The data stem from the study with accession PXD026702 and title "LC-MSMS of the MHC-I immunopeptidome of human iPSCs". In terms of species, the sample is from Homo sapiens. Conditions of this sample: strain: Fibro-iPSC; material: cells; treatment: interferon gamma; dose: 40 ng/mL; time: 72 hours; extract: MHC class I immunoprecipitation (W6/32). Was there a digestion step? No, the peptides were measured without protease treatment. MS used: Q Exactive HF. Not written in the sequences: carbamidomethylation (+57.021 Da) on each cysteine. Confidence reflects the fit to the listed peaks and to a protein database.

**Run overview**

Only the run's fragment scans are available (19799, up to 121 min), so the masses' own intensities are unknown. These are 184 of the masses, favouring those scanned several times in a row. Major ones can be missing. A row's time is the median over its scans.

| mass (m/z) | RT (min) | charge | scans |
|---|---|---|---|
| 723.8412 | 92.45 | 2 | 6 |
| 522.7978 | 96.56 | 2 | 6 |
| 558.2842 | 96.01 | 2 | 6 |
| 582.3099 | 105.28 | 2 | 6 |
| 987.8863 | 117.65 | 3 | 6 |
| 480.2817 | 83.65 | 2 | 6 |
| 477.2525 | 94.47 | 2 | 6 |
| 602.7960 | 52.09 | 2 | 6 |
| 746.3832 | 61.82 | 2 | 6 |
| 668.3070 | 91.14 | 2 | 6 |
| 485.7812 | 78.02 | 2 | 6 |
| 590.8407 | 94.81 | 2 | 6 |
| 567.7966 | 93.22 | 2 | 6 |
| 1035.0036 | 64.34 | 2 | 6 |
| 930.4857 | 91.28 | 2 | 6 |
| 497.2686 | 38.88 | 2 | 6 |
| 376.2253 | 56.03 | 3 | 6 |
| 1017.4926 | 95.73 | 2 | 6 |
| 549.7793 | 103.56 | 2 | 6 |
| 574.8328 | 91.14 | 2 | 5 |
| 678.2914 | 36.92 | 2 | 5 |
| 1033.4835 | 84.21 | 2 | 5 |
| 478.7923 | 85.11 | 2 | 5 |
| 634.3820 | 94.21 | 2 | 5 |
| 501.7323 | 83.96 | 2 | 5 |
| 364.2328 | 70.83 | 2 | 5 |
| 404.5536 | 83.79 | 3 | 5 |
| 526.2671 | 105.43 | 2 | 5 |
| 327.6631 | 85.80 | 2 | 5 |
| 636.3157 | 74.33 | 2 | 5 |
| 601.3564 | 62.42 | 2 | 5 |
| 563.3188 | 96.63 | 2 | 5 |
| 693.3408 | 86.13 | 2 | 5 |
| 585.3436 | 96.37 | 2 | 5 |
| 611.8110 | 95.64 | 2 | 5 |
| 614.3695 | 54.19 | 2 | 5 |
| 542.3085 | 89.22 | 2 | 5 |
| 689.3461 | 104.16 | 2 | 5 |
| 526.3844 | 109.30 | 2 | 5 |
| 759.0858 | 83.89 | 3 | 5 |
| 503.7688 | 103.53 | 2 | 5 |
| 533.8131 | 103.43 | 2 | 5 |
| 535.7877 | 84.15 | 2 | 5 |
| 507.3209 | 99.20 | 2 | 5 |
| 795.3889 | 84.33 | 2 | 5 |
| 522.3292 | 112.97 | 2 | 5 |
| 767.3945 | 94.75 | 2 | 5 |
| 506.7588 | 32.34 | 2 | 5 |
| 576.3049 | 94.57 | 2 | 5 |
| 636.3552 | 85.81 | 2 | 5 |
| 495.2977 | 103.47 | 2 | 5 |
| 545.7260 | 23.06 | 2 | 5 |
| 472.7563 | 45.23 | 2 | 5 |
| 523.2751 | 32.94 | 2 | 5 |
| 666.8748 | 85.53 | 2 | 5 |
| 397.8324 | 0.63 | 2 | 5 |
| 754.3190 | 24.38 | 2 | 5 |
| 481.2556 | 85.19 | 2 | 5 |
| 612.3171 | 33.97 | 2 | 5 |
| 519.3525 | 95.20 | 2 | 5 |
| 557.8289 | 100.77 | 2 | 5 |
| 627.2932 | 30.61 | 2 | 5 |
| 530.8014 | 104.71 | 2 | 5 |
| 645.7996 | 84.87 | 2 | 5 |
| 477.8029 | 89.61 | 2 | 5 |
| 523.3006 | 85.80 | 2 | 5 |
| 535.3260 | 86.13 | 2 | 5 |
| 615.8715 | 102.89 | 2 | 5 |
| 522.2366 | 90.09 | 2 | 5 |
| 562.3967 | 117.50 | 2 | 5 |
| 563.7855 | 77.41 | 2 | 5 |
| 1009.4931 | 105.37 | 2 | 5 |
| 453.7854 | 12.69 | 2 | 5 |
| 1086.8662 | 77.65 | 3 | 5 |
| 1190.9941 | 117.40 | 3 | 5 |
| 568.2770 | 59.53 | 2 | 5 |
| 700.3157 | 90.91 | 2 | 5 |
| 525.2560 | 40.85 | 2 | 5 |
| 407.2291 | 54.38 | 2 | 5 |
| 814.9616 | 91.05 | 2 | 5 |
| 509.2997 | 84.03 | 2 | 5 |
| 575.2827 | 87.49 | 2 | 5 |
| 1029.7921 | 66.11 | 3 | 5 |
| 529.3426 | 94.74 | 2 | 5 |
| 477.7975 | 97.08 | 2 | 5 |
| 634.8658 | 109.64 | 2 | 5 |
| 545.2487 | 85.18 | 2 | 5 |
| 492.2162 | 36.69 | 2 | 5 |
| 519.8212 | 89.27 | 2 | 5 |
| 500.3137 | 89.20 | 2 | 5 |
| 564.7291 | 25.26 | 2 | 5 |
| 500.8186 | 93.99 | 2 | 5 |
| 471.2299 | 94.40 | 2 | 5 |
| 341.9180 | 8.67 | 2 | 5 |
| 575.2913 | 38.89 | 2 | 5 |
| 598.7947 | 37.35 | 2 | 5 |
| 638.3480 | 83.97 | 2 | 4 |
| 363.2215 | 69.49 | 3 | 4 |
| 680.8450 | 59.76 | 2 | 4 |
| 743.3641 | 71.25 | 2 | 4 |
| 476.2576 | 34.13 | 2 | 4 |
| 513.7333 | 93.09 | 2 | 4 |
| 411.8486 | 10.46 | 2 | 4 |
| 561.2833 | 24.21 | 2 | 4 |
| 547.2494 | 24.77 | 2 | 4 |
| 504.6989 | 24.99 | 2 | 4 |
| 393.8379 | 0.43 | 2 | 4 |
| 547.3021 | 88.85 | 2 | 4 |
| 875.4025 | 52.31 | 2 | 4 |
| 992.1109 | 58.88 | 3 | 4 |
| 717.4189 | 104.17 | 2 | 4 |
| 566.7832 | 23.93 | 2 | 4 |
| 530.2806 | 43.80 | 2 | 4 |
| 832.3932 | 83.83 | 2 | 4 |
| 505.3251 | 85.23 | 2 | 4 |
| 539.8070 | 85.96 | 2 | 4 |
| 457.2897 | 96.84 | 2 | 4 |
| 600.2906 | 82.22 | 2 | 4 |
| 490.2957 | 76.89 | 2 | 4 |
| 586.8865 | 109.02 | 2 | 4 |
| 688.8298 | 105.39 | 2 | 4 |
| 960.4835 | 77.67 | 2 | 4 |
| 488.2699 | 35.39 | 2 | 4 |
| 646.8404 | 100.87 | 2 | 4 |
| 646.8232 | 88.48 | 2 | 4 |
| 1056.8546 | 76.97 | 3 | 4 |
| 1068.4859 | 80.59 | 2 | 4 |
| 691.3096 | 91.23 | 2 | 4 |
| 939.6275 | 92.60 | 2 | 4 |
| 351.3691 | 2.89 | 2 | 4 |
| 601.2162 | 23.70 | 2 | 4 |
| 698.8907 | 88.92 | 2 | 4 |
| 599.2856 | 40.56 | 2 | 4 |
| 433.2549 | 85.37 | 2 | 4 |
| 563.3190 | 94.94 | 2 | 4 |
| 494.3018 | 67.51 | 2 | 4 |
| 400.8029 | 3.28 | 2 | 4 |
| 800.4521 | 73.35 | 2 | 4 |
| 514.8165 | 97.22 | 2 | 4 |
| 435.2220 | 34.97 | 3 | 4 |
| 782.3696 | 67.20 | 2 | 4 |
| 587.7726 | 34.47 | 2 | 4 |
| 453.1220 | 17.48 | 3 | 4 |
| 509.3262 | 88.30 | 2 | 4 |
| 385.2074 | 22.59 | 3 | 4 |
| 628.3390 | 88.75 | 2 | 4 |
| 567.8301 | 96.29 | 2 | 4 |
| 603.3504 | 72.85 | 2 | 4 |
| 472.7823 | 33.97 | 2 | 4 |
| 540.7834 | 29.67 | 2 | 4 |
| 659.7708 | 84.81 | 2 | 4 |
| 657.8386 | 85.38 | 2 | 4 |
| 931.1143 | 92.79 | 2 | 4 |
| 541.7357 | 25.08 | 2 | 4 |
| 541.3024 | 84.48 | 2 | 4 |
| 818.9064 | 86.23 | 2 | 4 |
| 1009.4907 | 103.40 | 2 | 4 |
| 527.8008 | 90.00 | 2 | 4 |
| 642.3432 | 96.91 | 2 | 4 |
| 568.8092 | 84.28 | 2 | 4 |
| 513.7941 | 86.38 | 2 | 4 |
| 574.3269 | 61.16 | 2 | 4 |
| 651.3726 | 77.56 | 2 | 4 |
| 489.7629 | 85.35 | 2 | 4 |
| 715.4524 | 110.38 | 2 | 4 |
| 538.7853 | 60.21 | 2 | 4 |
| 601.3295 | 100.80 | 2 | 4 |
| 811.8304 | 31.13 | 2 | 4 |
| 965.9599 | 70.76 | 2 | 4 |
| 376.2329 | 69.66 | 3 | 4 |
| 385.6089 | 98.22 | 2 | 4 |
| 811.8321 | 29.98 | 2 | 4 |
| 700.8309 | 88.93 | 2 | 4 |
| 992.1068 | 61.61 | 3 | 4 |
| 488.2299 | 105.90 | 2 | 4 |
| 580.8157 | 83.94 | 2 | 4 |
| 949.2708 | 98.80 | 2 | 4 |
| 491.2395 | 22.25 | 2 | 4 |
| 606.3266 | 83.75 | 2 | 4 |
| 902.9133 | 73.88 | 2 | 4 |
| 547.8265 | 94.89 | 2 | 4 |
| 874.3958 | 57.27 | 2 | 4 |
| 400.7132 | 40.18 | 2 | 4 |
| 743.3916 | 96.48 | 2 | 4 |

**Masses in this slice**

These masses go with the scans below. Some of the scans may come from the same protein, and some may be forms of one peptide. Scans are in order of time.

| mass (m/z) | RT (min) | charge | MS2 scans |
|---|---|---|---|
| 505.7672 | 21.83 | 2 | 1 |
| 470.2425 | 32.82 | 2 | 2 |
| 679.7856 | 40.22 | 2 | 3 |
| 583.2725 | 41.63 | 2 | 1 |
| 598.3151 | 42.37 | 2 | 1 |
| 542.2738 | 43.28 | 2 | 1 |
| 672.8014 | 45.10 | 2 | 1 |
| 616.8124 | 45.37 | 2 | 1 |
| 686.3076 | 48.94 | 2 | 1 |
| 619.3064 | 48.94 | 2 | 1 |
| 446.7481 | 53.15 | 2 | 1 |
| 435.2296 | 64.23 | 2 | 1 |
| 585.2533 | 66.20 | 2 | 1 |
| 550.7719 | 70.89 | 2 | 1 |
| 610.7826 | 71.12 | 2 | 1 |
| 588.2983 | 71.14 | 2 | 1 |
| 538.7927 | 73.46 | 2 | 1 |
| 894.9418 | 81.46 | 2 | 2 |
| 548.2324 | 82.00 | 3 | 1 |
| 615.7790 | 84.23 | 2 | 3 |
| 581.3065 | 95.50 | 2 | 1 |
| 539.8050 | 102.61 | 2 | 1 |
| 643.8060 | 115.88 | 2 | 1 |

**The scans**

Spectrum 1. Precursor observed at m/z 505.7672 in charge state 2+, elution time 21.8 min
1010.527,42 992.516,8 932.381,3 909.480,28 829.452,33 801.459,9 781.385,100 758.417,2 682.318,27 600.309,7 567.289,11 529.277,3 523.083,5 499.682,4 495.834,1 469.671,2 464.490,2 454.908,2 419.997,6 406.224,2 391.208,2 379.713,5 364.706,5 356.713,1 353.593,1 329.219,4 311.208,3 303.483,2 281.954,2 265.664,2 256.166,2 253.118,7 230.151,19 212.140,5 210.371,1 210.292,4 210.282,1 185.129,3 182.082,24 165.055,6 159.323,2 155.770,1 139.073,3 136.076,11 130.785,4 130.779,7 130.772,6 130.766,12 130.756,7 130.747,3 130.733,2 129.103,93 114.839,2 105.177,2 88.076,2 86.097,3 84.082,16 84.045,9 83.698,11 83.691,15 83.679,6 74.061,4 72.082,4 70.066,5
Annotated peaks:
- 182.082: y1 +Y
- 253.118: y2 +A
- 567.289: y5 +RSA
- 682.318: y6 +D
- 781.385: y7 +V
- 909.480: y8 +K
- 230.151: b2 +TK
- 329.219: b3 +V
- 758.417: b7
- 379.713: b7 2+
- 829.452: b8 +A
- 212.140: b2-H2O
- 311.208: b3-H2O
- 406.224: b8-H2O 2+
- 74.061: a1
- 801.459: a8
- 1010.527: p
- 72.082: imm. V
- 84.082: imm. K-NH3
- 136.076: imm. Y
Candidate peptides:
* TKVDRSAAY - firm
From: S-adenosylmethionine synthase isoform type-2 (MAT2A, P31153) (or a close relative)

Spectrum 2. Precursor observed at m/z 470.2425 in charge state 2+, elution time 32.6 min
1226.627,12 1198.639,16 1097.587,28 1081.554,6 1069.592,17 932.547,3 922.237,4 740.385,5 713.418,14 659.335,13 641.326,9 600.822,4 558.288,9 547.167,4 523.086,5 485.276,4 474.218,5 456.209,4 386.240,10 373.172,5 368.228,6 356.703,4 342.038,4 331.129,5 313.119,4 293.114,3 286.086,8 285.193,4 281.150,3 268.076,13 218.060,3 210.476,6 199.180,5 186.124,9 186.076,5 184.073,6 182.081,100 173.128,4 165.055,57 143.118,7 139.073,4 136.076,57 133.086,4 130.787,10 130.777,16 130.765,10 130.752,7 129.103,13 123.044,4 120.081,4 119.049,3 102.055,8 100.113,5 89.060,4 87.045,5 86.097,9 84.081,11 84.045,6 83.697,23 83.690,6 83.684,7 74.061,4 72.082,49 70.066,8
Annotated peaks:
- 182.081: y1 +Y
- 281.150: y2 +V
- 186.124: b2 +GK
- 285.193: b3 +V
- 386.240: b4 +T
- 558.288: b6 +GD
- 659.335: b7 +T
- 368.228: b4-H2O
- 641.326: b7-H2O
- 373.172: internal-VTGD
- 72.082: imm. V
- 74.061: imm. T
- 84.081: imm. K-NH3
- 136.076: imm. Y
Candidate peptides:
* GKVTGDTVY - firm
From: Spliceosome-associated protein CWC27 homolog (CWC27, Q6UX04)

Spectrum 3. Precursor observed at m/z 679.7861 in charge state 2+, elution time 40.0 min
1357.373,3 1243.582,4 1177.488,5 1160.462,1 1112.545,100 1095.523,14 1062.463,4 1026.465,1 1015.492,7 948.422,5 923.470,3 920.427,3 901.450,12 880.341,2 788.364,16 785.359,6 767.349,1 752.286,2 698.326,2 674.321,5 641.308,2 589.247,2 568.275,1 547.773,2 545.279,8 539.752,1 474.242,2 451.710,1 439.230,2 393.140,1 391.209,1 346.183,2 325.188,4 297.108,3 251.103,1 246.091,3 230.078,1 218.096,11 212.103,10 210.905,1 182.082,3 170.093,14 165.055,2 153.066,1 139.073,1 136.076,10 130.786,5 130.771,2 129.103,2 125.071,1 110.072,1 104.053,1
Annotated peaks:
- 182.082: y1 +Y
- 297.108: y2 +D
- 391.209: b3 +YAR
- 641.308: b5 +YS
- 698.326: b6 +G
- 785.359: b7 +S
- 948.422: b8 +Y
- 1062.463: b9 +N
- 1177.488: b10 +D
- 589.247: b10 2+
- 393.140: y3-H2O
- 767.349: b7-H2O
- 1160.462: b10-NH3
- 920.427: a8
- 136.076: imm. Y
Candidate peptides:
* YARYSGSYNDY - firm
From: RNA-binding protein 14 (RBM14, Q96PK6)

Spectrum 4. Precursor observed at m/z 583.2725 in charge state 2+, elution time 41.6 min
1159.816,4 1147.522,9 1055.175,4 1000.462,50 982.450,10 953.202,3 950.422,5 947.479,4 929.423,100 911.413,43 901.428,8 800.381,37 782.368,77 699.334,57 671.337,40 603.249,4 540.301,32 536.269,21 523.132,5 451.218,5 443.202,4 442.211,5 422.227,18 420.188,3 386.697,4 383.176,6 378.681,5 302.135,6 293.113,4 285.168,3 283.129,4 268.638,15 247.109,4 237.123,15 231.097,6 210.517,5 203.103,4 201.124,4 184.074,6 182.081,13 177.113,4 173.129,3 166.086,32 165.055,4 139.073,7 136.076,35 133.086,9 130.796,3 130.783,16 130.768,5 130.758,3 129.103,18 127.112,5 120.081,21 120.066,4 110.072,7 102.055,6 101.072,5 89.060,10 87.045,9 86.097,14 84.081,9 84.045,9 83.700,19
Annotated peaks:
- 166.086: y1 +F
- 237.123: y2 +A
- 285.168: b2 +RQ
- 422.227: b3 +H
- 536.269: b4 +N
- 268.638: b4 2+
- 699.334: b5 +Y
- 800.381: b6 +T
- 929.423: b7 +E
- 1000.462: b8 +A
- 782.368: b6-H2O
- 911.413: b7-H2O
- 982.450: b8-H2O
- 671.337: a5
- 901.428: a7
- 203.103: internal-TE-CO
- 231.097: internal-TE
- 302.135: internal-TEA
- 84.045: imm. E-H2O
- 101.072: imm. Q
- 102.055: imm. E
- 110.072: imm. H
- 120.081: imm. F
- 136.076: imm. Y
Candidate peptides:
* RQHNYTEAF - firm
From: Muskelin (MKLN1, Q9UL63)

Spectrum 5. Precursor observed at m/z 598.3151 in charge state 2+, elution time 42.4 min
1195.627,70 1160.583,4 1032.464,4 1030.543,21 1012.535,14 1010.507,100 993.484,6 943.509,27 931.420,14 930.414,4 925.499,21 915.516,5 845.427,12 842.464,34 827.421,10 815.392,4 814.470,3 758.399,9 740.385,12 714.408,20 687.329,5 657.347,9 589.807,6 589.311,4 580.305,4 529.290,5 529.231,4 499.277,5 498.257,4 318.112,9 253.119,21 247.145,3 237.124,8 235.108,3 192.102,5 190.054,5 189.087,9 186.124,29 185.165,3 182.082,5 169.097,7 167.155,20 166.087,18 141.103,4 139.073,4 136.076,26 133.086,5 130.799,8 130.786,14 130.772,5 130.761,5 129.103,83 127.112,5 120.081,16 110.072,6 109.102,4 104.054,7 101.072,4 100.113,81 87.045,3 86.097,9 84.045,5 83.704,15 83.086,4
Annotated peaks:
- 166.087: y1 +F
- 253.119: y2 +S
- 1010.507: y8
- 186.124: b2 +GK
- 714.408: b6
- 842.464: b7 +Q
- 943.509: b8 +T
- 1030.543: b9 +S
- 235.108: y2-H2O
- 993.484: y8-NH3
- 169.097: b2-NH3
- 925.499: b8-H2O
- 1012.535: b9-H2O
- 814.470: a7
- 915.516: a8
- 589.311: p-H2O 2+
- 589.807: p-NH3 2+
- 1195.627: p
- 529.290: internal-PRFQ
- 657.347: internal-PRFQQ
- 758.399: internal-PRFQQT
- 84.045: imm. Q-NH3
- 101.072: imm. Q
- 120.081: imm. F
Candidate peptides:
* GKPRFQQTSF - firm
From: Sideroflexin-5 (SFXN5, Q8TD22)

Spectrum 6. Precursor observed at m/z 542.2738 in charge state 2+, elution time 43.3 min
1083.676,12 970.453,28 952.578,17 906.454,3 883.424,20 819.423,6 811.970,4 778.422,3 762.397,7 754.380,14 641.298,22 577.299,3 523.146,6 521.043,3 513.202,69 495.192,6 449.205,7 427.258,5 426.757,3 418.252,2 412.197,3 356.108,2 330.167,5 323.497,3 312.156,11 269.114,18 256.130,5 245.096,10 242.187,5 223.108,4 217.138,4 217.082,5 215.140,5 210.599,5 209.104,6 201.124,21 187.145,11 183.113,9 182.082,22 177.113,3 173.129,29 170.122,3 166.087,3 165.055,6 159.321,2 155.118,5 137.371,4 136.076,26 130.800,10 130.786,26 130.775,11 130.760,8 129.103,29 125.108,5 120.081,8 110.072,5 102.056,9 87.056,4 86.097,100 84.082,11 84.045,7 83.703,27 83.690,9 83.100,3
Annotated peaks:
- 182.082: y1 +Y
- 269.114: y2 +S
- 513.202: y4 +PM[Oxidation]
- 641.298: y5 +K
- 754.380: y6 +L
- 883.424: y7 +E
- 970.453: y8 +S
- 201.124: b2 +LS
- 330.167: b3 +E
- 449.205: y4-CH4SO
- 495.192: y4-H2O
- 577.299: y5-CH4SO
- 819.423: y7-CH4SO
- 906.454: y8-CH4SO
- 183.113: b2-H2O
- 312.156: b3-H2O
- 173.129: a2
- 217.082: internal-SE
- 242.187: internal-LK
- 245.096: internal-PM[Oxidation]
- 84.045: imm. E-H2O
- 84.082: imm. K-NH3
- 86.097: imm. L/I
- 102.056: imm. E
- 136.076: imm. Y
Candidate peptides:
* LSELKPM[Oxidation]SY - firm
From: Protein O-mannosyl-transferase TMTC3 (TMTC3, Q6ZXV5)

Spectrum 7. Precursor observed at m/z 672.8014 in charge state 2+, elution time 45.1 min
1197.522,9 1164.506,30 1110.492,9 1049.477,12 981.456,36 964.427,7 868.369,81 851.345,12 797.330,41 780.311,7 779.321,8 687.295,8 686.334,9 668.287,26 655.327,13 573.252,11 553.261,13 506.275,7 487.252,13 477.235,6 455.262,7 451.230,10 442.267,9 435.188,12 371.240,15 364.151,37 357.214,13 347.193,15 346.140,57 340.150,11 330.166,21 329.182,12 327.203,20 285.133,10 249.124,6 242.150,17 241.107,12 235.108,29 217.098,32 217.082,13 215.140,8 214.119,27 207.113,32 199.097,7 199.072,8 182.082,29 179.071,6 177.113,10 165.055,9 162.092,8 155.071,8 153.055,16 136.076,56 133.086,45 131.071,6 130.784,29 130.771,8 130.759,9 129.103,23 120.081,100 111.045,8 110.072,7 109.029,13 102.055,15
Annotated peaks:
- 182.082: y1 +Y
- 553.261: y4 +KEN
- 668.287: y5 +D
- 797.330: y6 +E
- 868.369: y7 +A
- 981.456: y8 +L
- 1110.492: y9 +E
- 1197.522: y10 +S
- 235.108: b2 +FS
- 364.151: b3 +E
- 477.235: b4 +L
- 1049.477: b9
- 779.321: y6-H2O
- 780.311: y6-NH3
- 851.345: y7-NH3
- 964.427: y8-NH3
- 217.098: b2-H2O
- 346.140: b3-H2O
- 573.252: b10-H2O 2+
- 207.113: a2
- 199.072: internal-SE-H2O
- 217.082: internal-SE
- 330.166: internal-SEL
- 102.055: imm. E
- 120.081: imm. F
- 136.076: imm. Y
Candidate peptides:
* FSELAEDKENY - firm
From: Heat shock protein HSP 90-beta (HSP90AB1, P08238)

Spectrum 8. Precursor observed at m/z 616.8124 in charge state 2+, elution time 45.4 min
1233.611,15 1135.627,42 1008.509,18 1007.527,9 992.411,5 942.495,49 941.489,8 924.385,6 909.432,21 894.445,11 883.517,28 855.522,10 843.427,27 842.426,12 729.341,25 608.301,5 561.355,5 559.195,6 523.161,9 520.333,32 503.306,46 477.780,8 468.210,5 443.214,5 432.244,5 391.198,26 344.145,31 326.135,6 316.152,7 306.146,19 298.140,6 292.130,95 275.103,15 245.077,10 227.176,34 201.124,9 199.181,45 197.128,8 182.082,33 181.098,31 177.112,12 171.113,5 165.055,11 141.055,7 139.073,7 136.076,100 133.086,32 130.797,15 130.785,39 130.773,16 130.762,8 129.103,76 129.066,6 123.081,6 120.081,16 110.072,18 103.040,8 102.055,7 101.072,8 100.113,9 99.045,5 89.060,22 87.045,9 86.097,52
Annotated peaks:
- 182.082: y1 +Y
- 729.341: y7
- 842.426: y8 +L
- 941.489: y9 +V
- 292.130: b2 +YQ
- 391.198: b3 +V
- 275.103: b2-NH3
- 608.301: p-NH3 2+
- 86.097: imm. L/I
- 101.072: imm. Q
- 136.076: imm. Y
Candidate peptides:
* YQVLGSSSKTY - good
From: Zinc finger SWIM domain-containing protein 7 (ZSWIM7, Q19AV6)

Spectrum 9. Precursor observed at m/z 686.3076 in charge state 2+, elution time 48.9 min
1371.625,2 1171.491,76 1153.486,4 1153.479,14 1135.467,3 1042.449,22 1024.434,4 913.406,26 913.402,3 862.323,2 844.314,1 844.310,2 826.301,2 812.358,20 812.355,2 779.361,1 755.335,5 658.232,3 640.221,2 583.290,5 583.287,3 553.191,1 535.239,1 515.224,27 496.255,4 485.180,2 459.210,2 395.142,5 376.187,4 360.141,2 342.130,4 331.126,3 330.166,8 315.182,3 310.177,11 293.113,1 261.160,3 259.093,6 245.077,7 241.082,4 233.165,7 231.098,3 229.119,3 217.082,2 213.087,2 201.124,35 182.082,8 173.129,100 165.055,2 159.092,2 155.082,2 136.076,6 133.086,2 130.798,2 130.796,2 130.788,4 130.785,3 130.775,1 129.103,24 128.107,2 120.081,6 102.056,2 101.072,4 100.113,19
Annotated peaks:
- 182.082: y1 +Y
- 310.177: y2 +K
- 496.255: y3 +W
- 583.287: y4 +S
- 755.335: y6 +GD
- 812.358: y7 +G
- 913.406: y8 +T
- 1042.449: y9 +E
- 1171.491: y10 +E
- 201.124: b2 +TV
- 330.166: b3 +E
- 459.210: b4 +E
- 1024.434: y9-H2O
- 1153.479: y10-H2O
- 173.129: a2
- 213.087: internal-ET-H2O
- 229.119: internal-VE
- 231.098: internal-ET
- 241.082: internal-EE-H2O
- 259.093: internal-EE
- 315.182: internal-WK
- 331.126: internal-TGGD
- 342.130: internal-EET-H2O
- 360.141: internal-EET
- 102.056: imm. E
- 136.076: imm. Y
- 159.092: imm. W
Candidate peptides:
* TVEETGGDSWKY - firm
From: Importin-11 (IPO11, Q9UI26)

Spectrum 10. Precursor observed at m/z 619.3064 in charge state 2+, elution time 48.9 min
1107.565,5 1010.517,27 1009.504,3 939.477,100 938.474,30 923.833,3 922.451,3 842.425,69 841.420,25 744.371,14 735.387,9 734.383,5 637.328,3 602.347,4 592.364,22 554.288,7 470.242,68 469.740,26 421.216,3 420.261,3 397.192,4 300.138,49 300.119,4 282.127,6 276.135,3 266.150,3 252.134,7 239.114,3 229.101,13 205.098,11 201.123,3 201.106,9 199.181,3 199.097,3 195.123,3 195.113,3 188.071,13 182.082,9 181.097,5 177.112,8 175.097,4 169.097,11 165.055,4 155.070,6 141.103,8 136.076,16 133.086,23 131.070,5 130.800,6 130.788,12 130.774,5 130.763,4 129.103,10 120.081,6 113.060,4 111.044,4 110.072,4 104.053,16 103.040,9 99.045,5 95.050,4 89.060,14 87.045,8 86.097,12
Annotated peaks:
- 205.098: y1 +W
- 276.135: y2 +A
- 744.371: y6
- 841.420: y7 +P
- 421.216: y7 2+
- 938.474: y8 +P
- 469.740: y8 2+
- 1009.504: y9 +A
- 229.101: b2 +MP
- 300.138: b3 +A
- 397.192: b4 +P
- 282.127: b3-H2O
- 201.106: a2
- 266.150: internal-PAP
- 420.261: internal-PPPK
- 637.328: internal-PPKENA
- 104.053: imm. M
Candidate peptides:
* MPAPPPKENAW - firm
From: Eukaryotic translation initiation factor 4B (EIF4B, P23588)

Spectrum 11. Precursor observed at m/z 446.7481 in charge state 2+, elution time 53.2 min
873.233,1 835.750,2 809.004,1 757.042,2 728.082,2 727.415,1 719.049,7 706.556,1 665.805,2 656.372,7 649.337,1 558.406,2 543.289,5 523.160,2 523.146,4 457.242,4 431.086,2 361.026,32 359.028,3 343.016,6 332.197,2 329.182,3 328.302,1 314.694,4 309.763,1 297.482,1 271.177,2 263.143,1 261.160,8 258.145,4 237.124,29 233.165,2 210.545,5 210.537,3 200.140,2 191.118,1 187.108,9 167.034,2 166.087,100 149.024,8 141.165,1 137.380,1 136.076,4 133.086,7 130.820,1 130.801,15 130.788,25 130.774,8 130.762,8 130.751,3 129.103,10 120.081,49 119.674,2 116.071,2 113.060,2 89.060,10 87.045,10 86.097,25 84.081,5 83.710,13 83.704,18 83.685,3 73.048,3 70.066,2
Annotated peaks:
- 166.087: y1 +F
- 237.124: y2 +A
- 200.140: b2 +AK
- 271.177: b3 +A
- 543.289: b6 +QSG
- 656.372: b7 +L
- 727.415: b8 +A
- 332.197: y3-H2O
- 191.118: b4-H2O 2+
- 263.143: b6-H2O 2+
- 258.145: internal-SGL
- 329.182: internal-SGLA
- 84.081: imm. K-NH3
- 86.097: imm. L/I
- 120.081: imm. F
Candidate peptides:
* AKAQSGLAF - good
From: Protein PRRC2C (PRRC2C, Q9Y520)

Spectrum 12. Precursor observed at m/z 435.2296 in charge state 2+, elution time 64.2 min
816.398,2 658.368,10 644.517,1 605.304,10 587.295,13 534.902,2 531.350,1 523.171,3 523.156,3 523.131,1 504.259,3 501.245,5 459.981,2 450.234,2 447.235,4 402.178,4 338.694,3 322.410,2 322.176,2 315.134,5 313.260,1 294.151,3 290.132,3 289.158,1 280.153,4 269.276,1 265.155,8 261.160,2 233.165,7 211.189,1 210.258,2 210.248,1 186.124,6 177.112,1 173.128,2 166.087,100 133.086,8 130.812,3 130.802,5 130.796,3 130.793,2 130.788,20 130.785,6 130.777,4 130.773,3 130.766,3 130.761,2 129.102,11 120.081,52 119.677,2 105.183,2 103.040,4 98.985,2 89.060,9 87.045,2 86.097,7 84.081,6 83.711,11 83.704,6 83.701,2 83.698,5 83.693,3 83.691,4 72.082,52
Annotated peaks:
- 166.087: y1 +F
- 265.155: y2 +V
- 186.124: b2 +GK
- 447.235: b5 +GGF
- 504.259: b6 +G
- 605.304: b7 +T
- 587.295: b7-H2O
- 294.151: b7-H2O 2+
- 72.082: imm. V
- 84.081: imm. K-NH3
- 120.081: imm. F
Candidate peptides:
* GKGGFGTVF - firm
From: Serine/threonine-protein kinase pim-2 (PIM2, Q9P1W9) (or a close relative)

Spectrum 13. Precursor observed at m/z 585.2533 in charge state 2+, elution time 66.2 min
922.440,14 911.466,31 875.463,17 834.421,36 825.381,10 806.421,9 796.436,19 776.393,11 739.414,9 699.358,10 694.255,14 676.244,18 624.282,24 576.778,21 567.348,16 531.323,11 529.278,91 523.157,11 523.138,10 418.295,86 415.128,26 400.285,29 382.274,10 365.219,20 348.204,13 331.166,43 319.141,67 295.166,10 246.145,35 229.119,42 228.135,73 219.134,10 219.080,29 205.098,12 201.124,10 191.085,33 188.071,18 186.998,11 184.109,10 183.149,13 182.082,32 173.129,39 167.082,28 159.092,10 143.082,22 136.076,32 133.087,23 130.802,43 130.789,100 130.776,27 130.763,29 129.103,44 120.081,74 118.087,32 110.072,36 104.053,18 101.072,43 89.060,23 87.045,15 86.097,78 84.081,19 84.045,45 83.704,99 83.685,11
Annotated peaks:
- 118.087: y1 +V
- 246.145: y2 +Q
- 219.080: b2 +SM
- 694.255: b6
- 228.135: y2-H2O
- 229.119: y2-NH3
- 676.244: b6-H2O
- 191.085: a2
- 84.045: imm. Q-NH3
- 86.097: imm. L/I
- 101.072: imm. Q
- 104.053: imm. M
Candidate peptides:
* SMIDCSMVQV - good
From: Mitochondrial import inner membrane translocase subunit Tim17-A (TIMM17A, Q99595)
Looks chimeric with: QMDGPLPLHY (2+), giving y1 182.082, y2 319.141, y4 529.278, y6 739.414, y7 796.436, y8 911.466

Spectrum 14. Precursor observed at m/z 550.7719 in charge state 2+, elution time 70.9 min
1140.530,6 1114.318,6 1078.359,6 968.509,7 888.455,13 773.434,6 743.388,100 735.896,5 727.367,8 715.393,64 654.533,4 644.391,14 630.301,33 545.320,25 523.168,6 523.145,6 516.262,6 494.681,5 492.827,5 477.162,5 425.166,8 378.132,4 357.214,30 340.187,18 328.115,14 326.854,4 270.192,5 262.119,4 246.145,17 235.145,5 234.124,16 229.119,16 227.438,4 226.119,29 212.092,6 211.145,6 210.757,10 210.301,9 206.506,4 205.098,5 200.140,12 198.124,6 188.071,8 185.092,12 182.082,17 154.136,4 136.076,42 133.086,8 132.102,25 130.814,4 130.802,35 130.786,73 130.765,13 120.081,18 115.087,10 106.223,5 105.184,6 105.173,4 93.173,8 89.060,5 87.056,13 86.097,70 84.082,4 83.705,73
Annotated peaks:
- 205.098: y1 +W
- 545.320: y4 +ARL
- 644.391: y5 +V
- 773.434: y6 +E
- 888.455: y7 +D
- 328.115: b3 +DPD
- 185.092: a2
- 86.097: imm. L/I
Candidate peptides:
* DPDEVARLW - firm
From: ETS domain-containing transcription factor ERF-like (ERFL, A0A1W2PQ73) (or a close relative)

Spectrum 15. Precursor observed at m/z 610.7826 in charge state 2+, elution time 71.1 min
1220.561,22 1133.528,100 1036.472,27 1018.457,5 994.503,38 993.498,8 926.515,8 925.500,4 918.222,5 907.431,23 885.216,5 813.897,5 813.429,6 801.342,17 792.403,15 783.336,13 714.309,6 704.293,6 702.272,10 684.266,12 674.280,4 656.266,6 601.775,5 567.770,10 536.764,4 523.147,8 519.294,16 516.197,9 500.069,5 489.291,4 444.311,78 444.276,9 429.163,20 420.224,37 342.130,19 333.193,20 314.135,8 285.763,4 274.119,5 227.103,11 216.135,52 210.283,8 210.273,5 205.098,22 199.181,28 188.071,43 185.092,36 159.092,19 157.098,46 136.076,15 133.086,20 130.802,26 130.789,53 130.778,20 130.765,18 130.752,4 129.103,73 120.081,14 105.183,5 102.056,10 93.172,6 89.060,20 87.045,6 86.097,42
Annotated peaks:
- 205.098: y1 +W
- 333.193: y2 +K
- 420.224: y3 +S
- 519.294: y4 +V
- 792.403: y6 +SW
- 907.431: y7 +D
- 1036.472: y8 +E
- 1133.528: y9 +P
- 185.092: b2 +SP
- 314.135: b3 +E
- 429.163: b4 +D
- 516.197: b5 +S
- 702.272: b6 +W
- 801.342: b7 +V
- 1018.457: y8-H2O
- 684.266: b6-H2O
- 783.336: b7-H2O
- 157.098: a2
- 674.280: a6
- 601.775: p-H2O 2+
- 1220.561: p
- 342.130: internal-PED
- 714.309: internal-PEDSWV
- 102.056: imm. E
- 159.092: imm. W
Candidate peptides:
* SPEDSWVSKW - firm
From: Transcription elongation factor SPT4 (SUPT4H1, P63272)

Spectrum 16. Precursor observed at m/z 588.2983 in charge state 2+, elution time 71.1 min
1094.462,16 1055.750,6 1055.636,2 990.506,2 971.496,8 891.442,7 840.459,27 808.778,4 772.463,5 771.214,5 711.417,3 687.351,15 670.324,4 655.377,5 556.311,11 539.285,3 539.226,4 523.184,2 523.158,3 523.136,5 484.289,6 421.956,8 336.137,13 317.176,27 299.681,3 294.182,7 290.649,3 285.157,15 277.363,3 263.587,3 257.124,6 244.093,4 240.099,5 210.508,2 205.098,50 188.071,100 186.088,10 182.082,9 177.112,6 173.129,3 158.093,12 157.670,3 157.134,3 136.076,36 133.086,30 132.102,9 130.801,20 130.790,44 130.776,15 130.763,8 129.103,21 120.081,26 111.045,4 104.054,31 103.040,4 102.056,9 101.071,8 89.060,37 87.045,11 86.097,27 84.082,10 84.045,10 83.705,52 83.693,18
Annotated peaks:
- 205.098: y1 +W
- 336.137: y2 +M
- 891.442: y7
- 990.506: y8 +V
- 186.088: b2 +NA
- 285.157: b3 +V
- 484.289: b5 +KA
- 711.417: b7 +LN
- 840.459: b8 +E
- 971.496: b9 +M
- 158.093: a2
- 84.045: imm. E-H2O
- 84.082: imm. K-NH3
- 86.097: imm. L/I
- 102.056: imm. E
- 104.054: imm. M
Candidate peptides:
* NAVKALNEMW - firm
From: Sister chromatid cohesion protein PDS5 homolog A (PDS5A, Q29RF7) (or a close relative)

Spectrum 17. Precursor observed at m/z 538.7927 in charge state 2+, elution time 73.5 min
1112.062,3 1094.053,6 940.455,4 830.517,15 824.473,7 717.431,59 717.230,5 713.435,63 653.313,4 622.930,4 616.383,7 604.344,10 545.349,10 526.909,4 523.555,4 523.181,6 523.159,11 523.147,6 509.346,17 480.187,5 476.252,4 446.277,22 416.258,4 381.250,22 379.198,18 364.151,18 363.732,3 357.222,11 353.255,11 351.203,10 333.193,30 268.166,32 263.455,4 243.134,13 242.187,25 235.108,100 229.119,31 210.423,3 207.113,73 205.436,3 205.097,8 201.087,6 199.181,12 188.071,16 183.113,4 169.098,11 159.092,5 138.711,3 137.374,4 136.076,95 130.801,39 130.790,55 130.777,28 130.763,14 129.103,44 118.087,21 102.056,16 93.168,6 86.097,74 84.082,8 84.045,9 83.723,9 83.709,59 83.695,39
Annotated peaks:
- 205.097: y1 +W
- 333.193: y2 +K
- 446.277: y3 +L
- 545.349: y4 +V
- 616.383: y5 +A
- 713.435: y6 +P
- 357.222: y6 2+
- 235.108: b2 +YA
- 364.151: b3 +E
- 824.473: y7-H2O
- 207.113: a2
- 169.098: internal-PA
- 201.087: internal-AE
- 242.187: internal-LK
- 268.166: internal-PAV
- 381.250: internal-PAVL
- 509.346: internal-PAVLK
- 84.045: imm. E-H2O
- 84.082: imm. K-NH3
- 86.097: imm. L/I
- 102.056: imm. E
- 136.076: imm. Y
- 159.092: imm. W
Candidate peptides:
* YAEPAVLKW - firm
From: Ribose-phosphate pyrophosphokinase 1 (PRPS1, P60891)

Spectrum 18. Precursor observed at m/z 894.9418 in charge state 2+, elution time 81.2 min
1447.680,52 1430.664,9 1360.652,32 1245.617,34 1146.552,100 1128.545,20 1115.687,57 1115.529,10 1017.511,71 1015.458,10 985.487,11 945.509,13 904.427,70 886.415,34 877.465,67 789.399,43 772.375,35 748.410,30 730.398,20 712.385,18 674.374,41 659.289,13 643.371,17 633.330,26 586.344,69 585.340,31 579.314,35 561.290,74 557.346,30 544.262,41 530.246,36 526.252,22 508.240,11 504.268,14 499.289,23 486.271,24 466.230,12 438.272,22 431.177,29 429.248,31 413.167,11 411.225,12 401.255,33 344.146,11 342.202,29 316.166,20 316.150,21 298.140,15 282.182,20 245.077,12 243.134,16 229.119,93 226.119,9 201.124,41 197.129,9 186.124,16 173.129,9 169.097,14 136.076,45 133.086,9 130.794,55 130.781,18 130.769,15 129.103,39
Annotated peaks: no assignments
Candidate peptides: not identified

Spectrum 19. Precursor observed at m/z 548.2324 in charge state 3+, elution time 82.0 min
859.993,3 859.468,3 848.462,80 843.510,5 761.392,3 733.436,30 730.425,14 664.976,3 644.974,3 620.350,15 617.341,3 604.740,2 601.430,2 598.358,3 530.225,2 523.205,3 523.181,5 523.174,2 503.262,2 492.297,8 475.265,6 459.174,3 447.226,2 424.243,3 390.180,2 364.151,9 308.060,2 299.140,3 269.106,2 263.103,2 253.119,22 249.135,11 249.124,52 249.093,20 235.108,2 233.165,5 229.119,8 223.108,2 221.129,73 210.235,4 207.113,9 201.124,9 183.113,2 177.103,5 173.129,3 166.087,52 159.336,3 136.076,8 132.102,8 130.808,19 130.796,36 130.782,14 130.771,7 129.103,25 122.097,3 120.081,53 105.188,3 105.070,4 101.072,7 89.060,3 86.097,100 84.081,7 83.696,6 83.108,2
Annotated peaks: no assignments
Candidate peptides: no reliable match

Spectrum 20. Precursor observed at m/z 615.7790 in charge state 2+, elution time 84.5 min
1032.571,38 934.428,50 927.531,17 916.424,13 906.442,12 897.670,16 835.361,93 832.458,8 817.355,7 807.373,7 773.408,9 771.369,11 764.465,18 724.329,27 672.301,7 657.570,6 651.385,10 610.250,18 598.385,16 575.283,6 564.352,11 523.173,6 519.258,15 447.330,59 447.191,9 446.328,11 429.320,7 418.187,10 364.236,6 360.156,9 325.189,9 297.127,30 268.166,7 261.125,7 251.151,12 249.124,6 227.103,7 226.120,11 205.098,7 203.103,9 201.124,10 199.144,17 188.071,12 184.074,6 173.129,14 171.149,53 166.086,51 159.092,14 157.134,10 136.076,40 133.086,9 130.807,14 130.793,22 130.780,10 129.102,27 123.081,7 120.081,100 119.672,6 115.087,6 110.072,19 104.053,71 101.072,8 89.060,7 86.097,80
Annotated peaks:
- 166.086: y1 +F
- 297.127: y2 +M
- 261.125: b2 +YP
- 610.250: b5 +FDS
- 835.361: b7 +PQ
- 934.428: b8 +V
- 817.355: b7-H2O
- 916.424: b8-H2O
- 325.189: internal-PQV
- 360.156: internal-PFD
- 447.191: internal-PFDS
- 672.301: internal-PFDSPQ
- 101.072: imm. Q
- 104.053: imm. M
- 120.081: imm. F
- 136.076: imm. Y
Candidate peptides:
* YPFDSPQVMF - firm
From: Ubiquitin-conjugating enzyme E2 W (UBE2W, Q96B02)

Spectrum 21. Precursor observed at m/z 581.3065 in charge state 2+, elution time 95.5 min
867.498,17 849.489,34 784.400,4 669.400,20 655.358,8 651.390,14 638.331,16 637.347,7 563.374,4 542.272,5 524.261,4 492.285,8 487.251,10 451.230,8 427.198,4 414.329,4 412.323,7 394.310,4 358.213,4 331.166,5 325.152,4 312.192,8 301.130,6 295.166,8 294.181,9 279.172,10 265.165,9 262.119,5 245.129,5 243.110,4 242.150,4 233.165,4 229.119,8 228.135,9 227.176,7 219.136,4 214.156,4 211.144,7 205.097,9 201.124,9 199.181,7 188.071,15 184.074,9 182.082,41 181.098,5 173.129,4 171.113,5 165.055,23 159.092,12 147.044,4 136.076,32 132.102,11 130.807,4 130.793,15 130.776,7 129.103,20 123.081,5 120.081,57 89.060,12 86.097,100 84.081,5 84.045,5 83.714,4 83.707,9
Annotated peaks:
- 242.150: b2 +QL
- 542.272: b4 +WN
- 655.358: b5 +I
- 228.135: y2-H2O
- 229.119: y2-NH3
- 524.261: b4-H2O
- 637.347: b5-H2O
- 638.331: b5-NH3
- 784.400: b6-H2O
- 214.156: a2
- 84.045: imm. Q-NH3
- 86.097: imm. L/I
- 120.081: imm. F
- 159.092: imm. W
Candidate peptides:
* QLWNIFNQV - good
From: General transcription factor 3C polypeptide 3 (GTF3C3, Q9Y5Q9)

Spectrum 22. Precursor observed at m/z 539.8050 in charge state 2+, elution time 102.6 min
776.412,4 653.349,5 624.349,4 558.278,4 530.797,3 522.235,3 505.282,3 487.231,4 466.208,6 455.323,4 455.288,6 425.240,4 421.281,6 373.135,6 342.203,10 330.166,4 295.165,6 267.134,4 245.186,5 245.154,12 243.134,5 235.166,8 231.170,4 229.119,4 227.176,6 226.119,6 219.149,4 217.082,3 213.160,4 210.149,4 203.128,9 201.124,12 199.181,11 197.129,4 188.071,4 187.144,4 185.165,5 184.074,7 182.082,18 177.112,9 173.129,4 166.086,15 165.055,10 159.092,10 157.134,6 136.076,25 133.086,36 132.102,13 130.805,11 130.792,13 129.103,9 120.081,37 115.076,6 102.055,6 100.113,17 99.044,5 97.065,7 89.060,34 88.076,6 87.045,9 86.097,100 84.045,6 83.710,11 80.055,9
Annotated peaks:
- 182.082: y1 +Y
- 295.165: y2 +L
- 201.124: b2 +VT
- 330.166: b3 +E
- 558.278: b5 +VE
- 653.349: b6-H2O
- 173.129: a2
- 530.797: p-H2O 2+
- 342.203: internal-VEL
- 455.288: internal-VELL
- 84.045: imm. E-H2O
- 86.097: imm. L/I
- 102.055: imm. E
- 136.076: imm. Y
Candidate peptides:
* VTEVELLLY - fair
* LLDLLSELY - speculative
Another sequence also explains some of the peaks.

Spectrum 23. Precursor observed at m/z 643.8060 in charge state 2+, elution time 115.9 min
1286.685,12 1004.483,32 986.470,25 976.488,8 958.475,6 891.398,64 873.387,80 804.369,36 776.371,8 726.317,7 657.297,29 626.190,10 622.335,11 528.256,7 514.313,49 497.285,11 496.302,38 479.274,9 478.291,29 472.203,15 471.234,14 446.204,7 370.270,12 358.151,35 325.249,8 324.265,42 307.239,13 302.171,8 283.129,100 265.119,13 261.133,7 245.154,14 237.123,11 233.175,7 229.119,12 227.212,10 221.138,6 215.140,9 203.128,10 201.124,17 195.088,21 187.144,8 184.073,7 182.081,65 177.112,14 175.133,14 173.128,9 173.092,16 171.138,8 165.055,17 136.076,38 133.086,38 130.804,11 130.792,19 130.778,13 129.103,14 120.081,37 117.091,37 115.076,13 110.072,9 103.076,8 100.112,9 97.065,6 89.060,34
Annotated peaks:
- 182.081: y1 +Y
- 283.129: y2 +T
- 195.088: b2 +GH
- 358.151: b3 +Y
- 471.234: b4 +L
- 528.256: b5 +G
- 657.297: b6 +E
- 804.369: b7 +F
- 891.398: b8 +S
- 446.204: b8 2+
- 1004.483: b9 +I
- 265.119: y2-H2O
- 873.387: b8-H2O
- 986.470: b9-H2O
- 776.371: a7
- 976.488: a9
- 173.128: internal-SI-CO
- 187.144: internal-IT-CO
- 201.124: internal-SI
- 215.140: internal-IT
- 302.171: internal-SIT
- 110.072: imm. H
- 120.081: imm. F
- 136.076: imm. Y
Candidate peptides:
* GHYLGEFSITY - firm
From: Small ribosomal subunit protein uS19 (RPS15, P62841)

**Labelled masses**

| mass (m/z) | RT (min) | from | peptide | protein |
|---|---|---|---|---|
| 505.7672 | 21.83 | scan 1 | TKVDRSAAY | MAT2A (or a close relative) |
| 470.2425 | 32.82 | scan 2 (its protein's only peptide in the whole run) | GKVTGDTVY | CWC27 (rests on one peptide) |
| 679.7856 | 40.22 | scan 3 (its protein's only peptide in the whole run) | YARYSGSYNDY | RBM14 (rests on one peptide) |
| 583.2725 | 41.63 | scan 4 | RQHNYTEAF | MKLN1 |
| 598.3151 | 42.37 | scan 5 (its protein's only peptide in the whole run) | GKPRFQQTSF | SFXN5 (rests on one peptide) |
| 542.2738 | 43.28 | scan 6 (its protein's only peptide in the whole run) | LSELKPM[Oxidation]SY | TMTC3 (rests on one peptide) |
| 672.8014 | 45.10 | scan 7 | FSELAEDKENY | HSP90AB1 |
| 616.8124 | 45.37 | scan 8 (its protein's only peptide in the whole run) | YQVLGSSSKTY | ZSWIM7 (rests on one peptide) |
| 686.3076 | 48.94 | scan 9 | TVEETGGDSWKY | IPO11 |
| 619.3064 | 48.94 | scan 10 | MPAPPPKENAW | EIF4B |
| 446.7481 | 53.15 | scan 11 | AKAQSGLAF | PRRC2C |
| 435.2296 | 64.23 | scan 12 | GKGGFGTVF | PIM2 (or a close relative) |
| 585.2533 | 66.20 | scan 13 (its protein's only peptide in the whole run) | SMIDCSMVQV | TIMM17A (rests on one peptide) |
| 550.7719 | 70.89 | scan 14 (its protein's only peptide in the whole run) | DPDEVARLW | ERFL (or a close relative) (rests on one peptide) |
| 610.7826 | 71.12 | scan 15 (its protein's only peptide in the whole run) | SPEDSWVSKW | SUPT4H1 (rests on one peptide) |
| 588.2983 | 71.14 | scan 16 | NAVKALNEMW | PDS5A (or a close relative) |
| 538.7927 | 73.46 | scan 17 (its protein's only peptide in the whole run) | YAEPAVLKW | PRPS1 (rests on one peptide) |
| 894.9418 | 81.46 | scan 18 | unknown | - |
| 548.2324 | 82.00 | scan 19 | unknown | - |
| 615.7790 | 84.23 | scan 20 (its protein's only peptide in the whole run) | YPFDSPQVMF | UBE2W (rests on one peptide) |
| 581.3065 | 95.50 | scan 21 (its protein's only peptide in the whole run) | QLWNIFNQV | GTF3C3 (rests on one peptide) |
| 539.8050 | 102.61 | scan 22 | VTEVELLLY (uncertain) | - |
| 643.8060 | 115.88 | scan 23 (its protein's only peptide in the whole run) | GHYLGEFSITY | RPS15 (rests on one peptide) |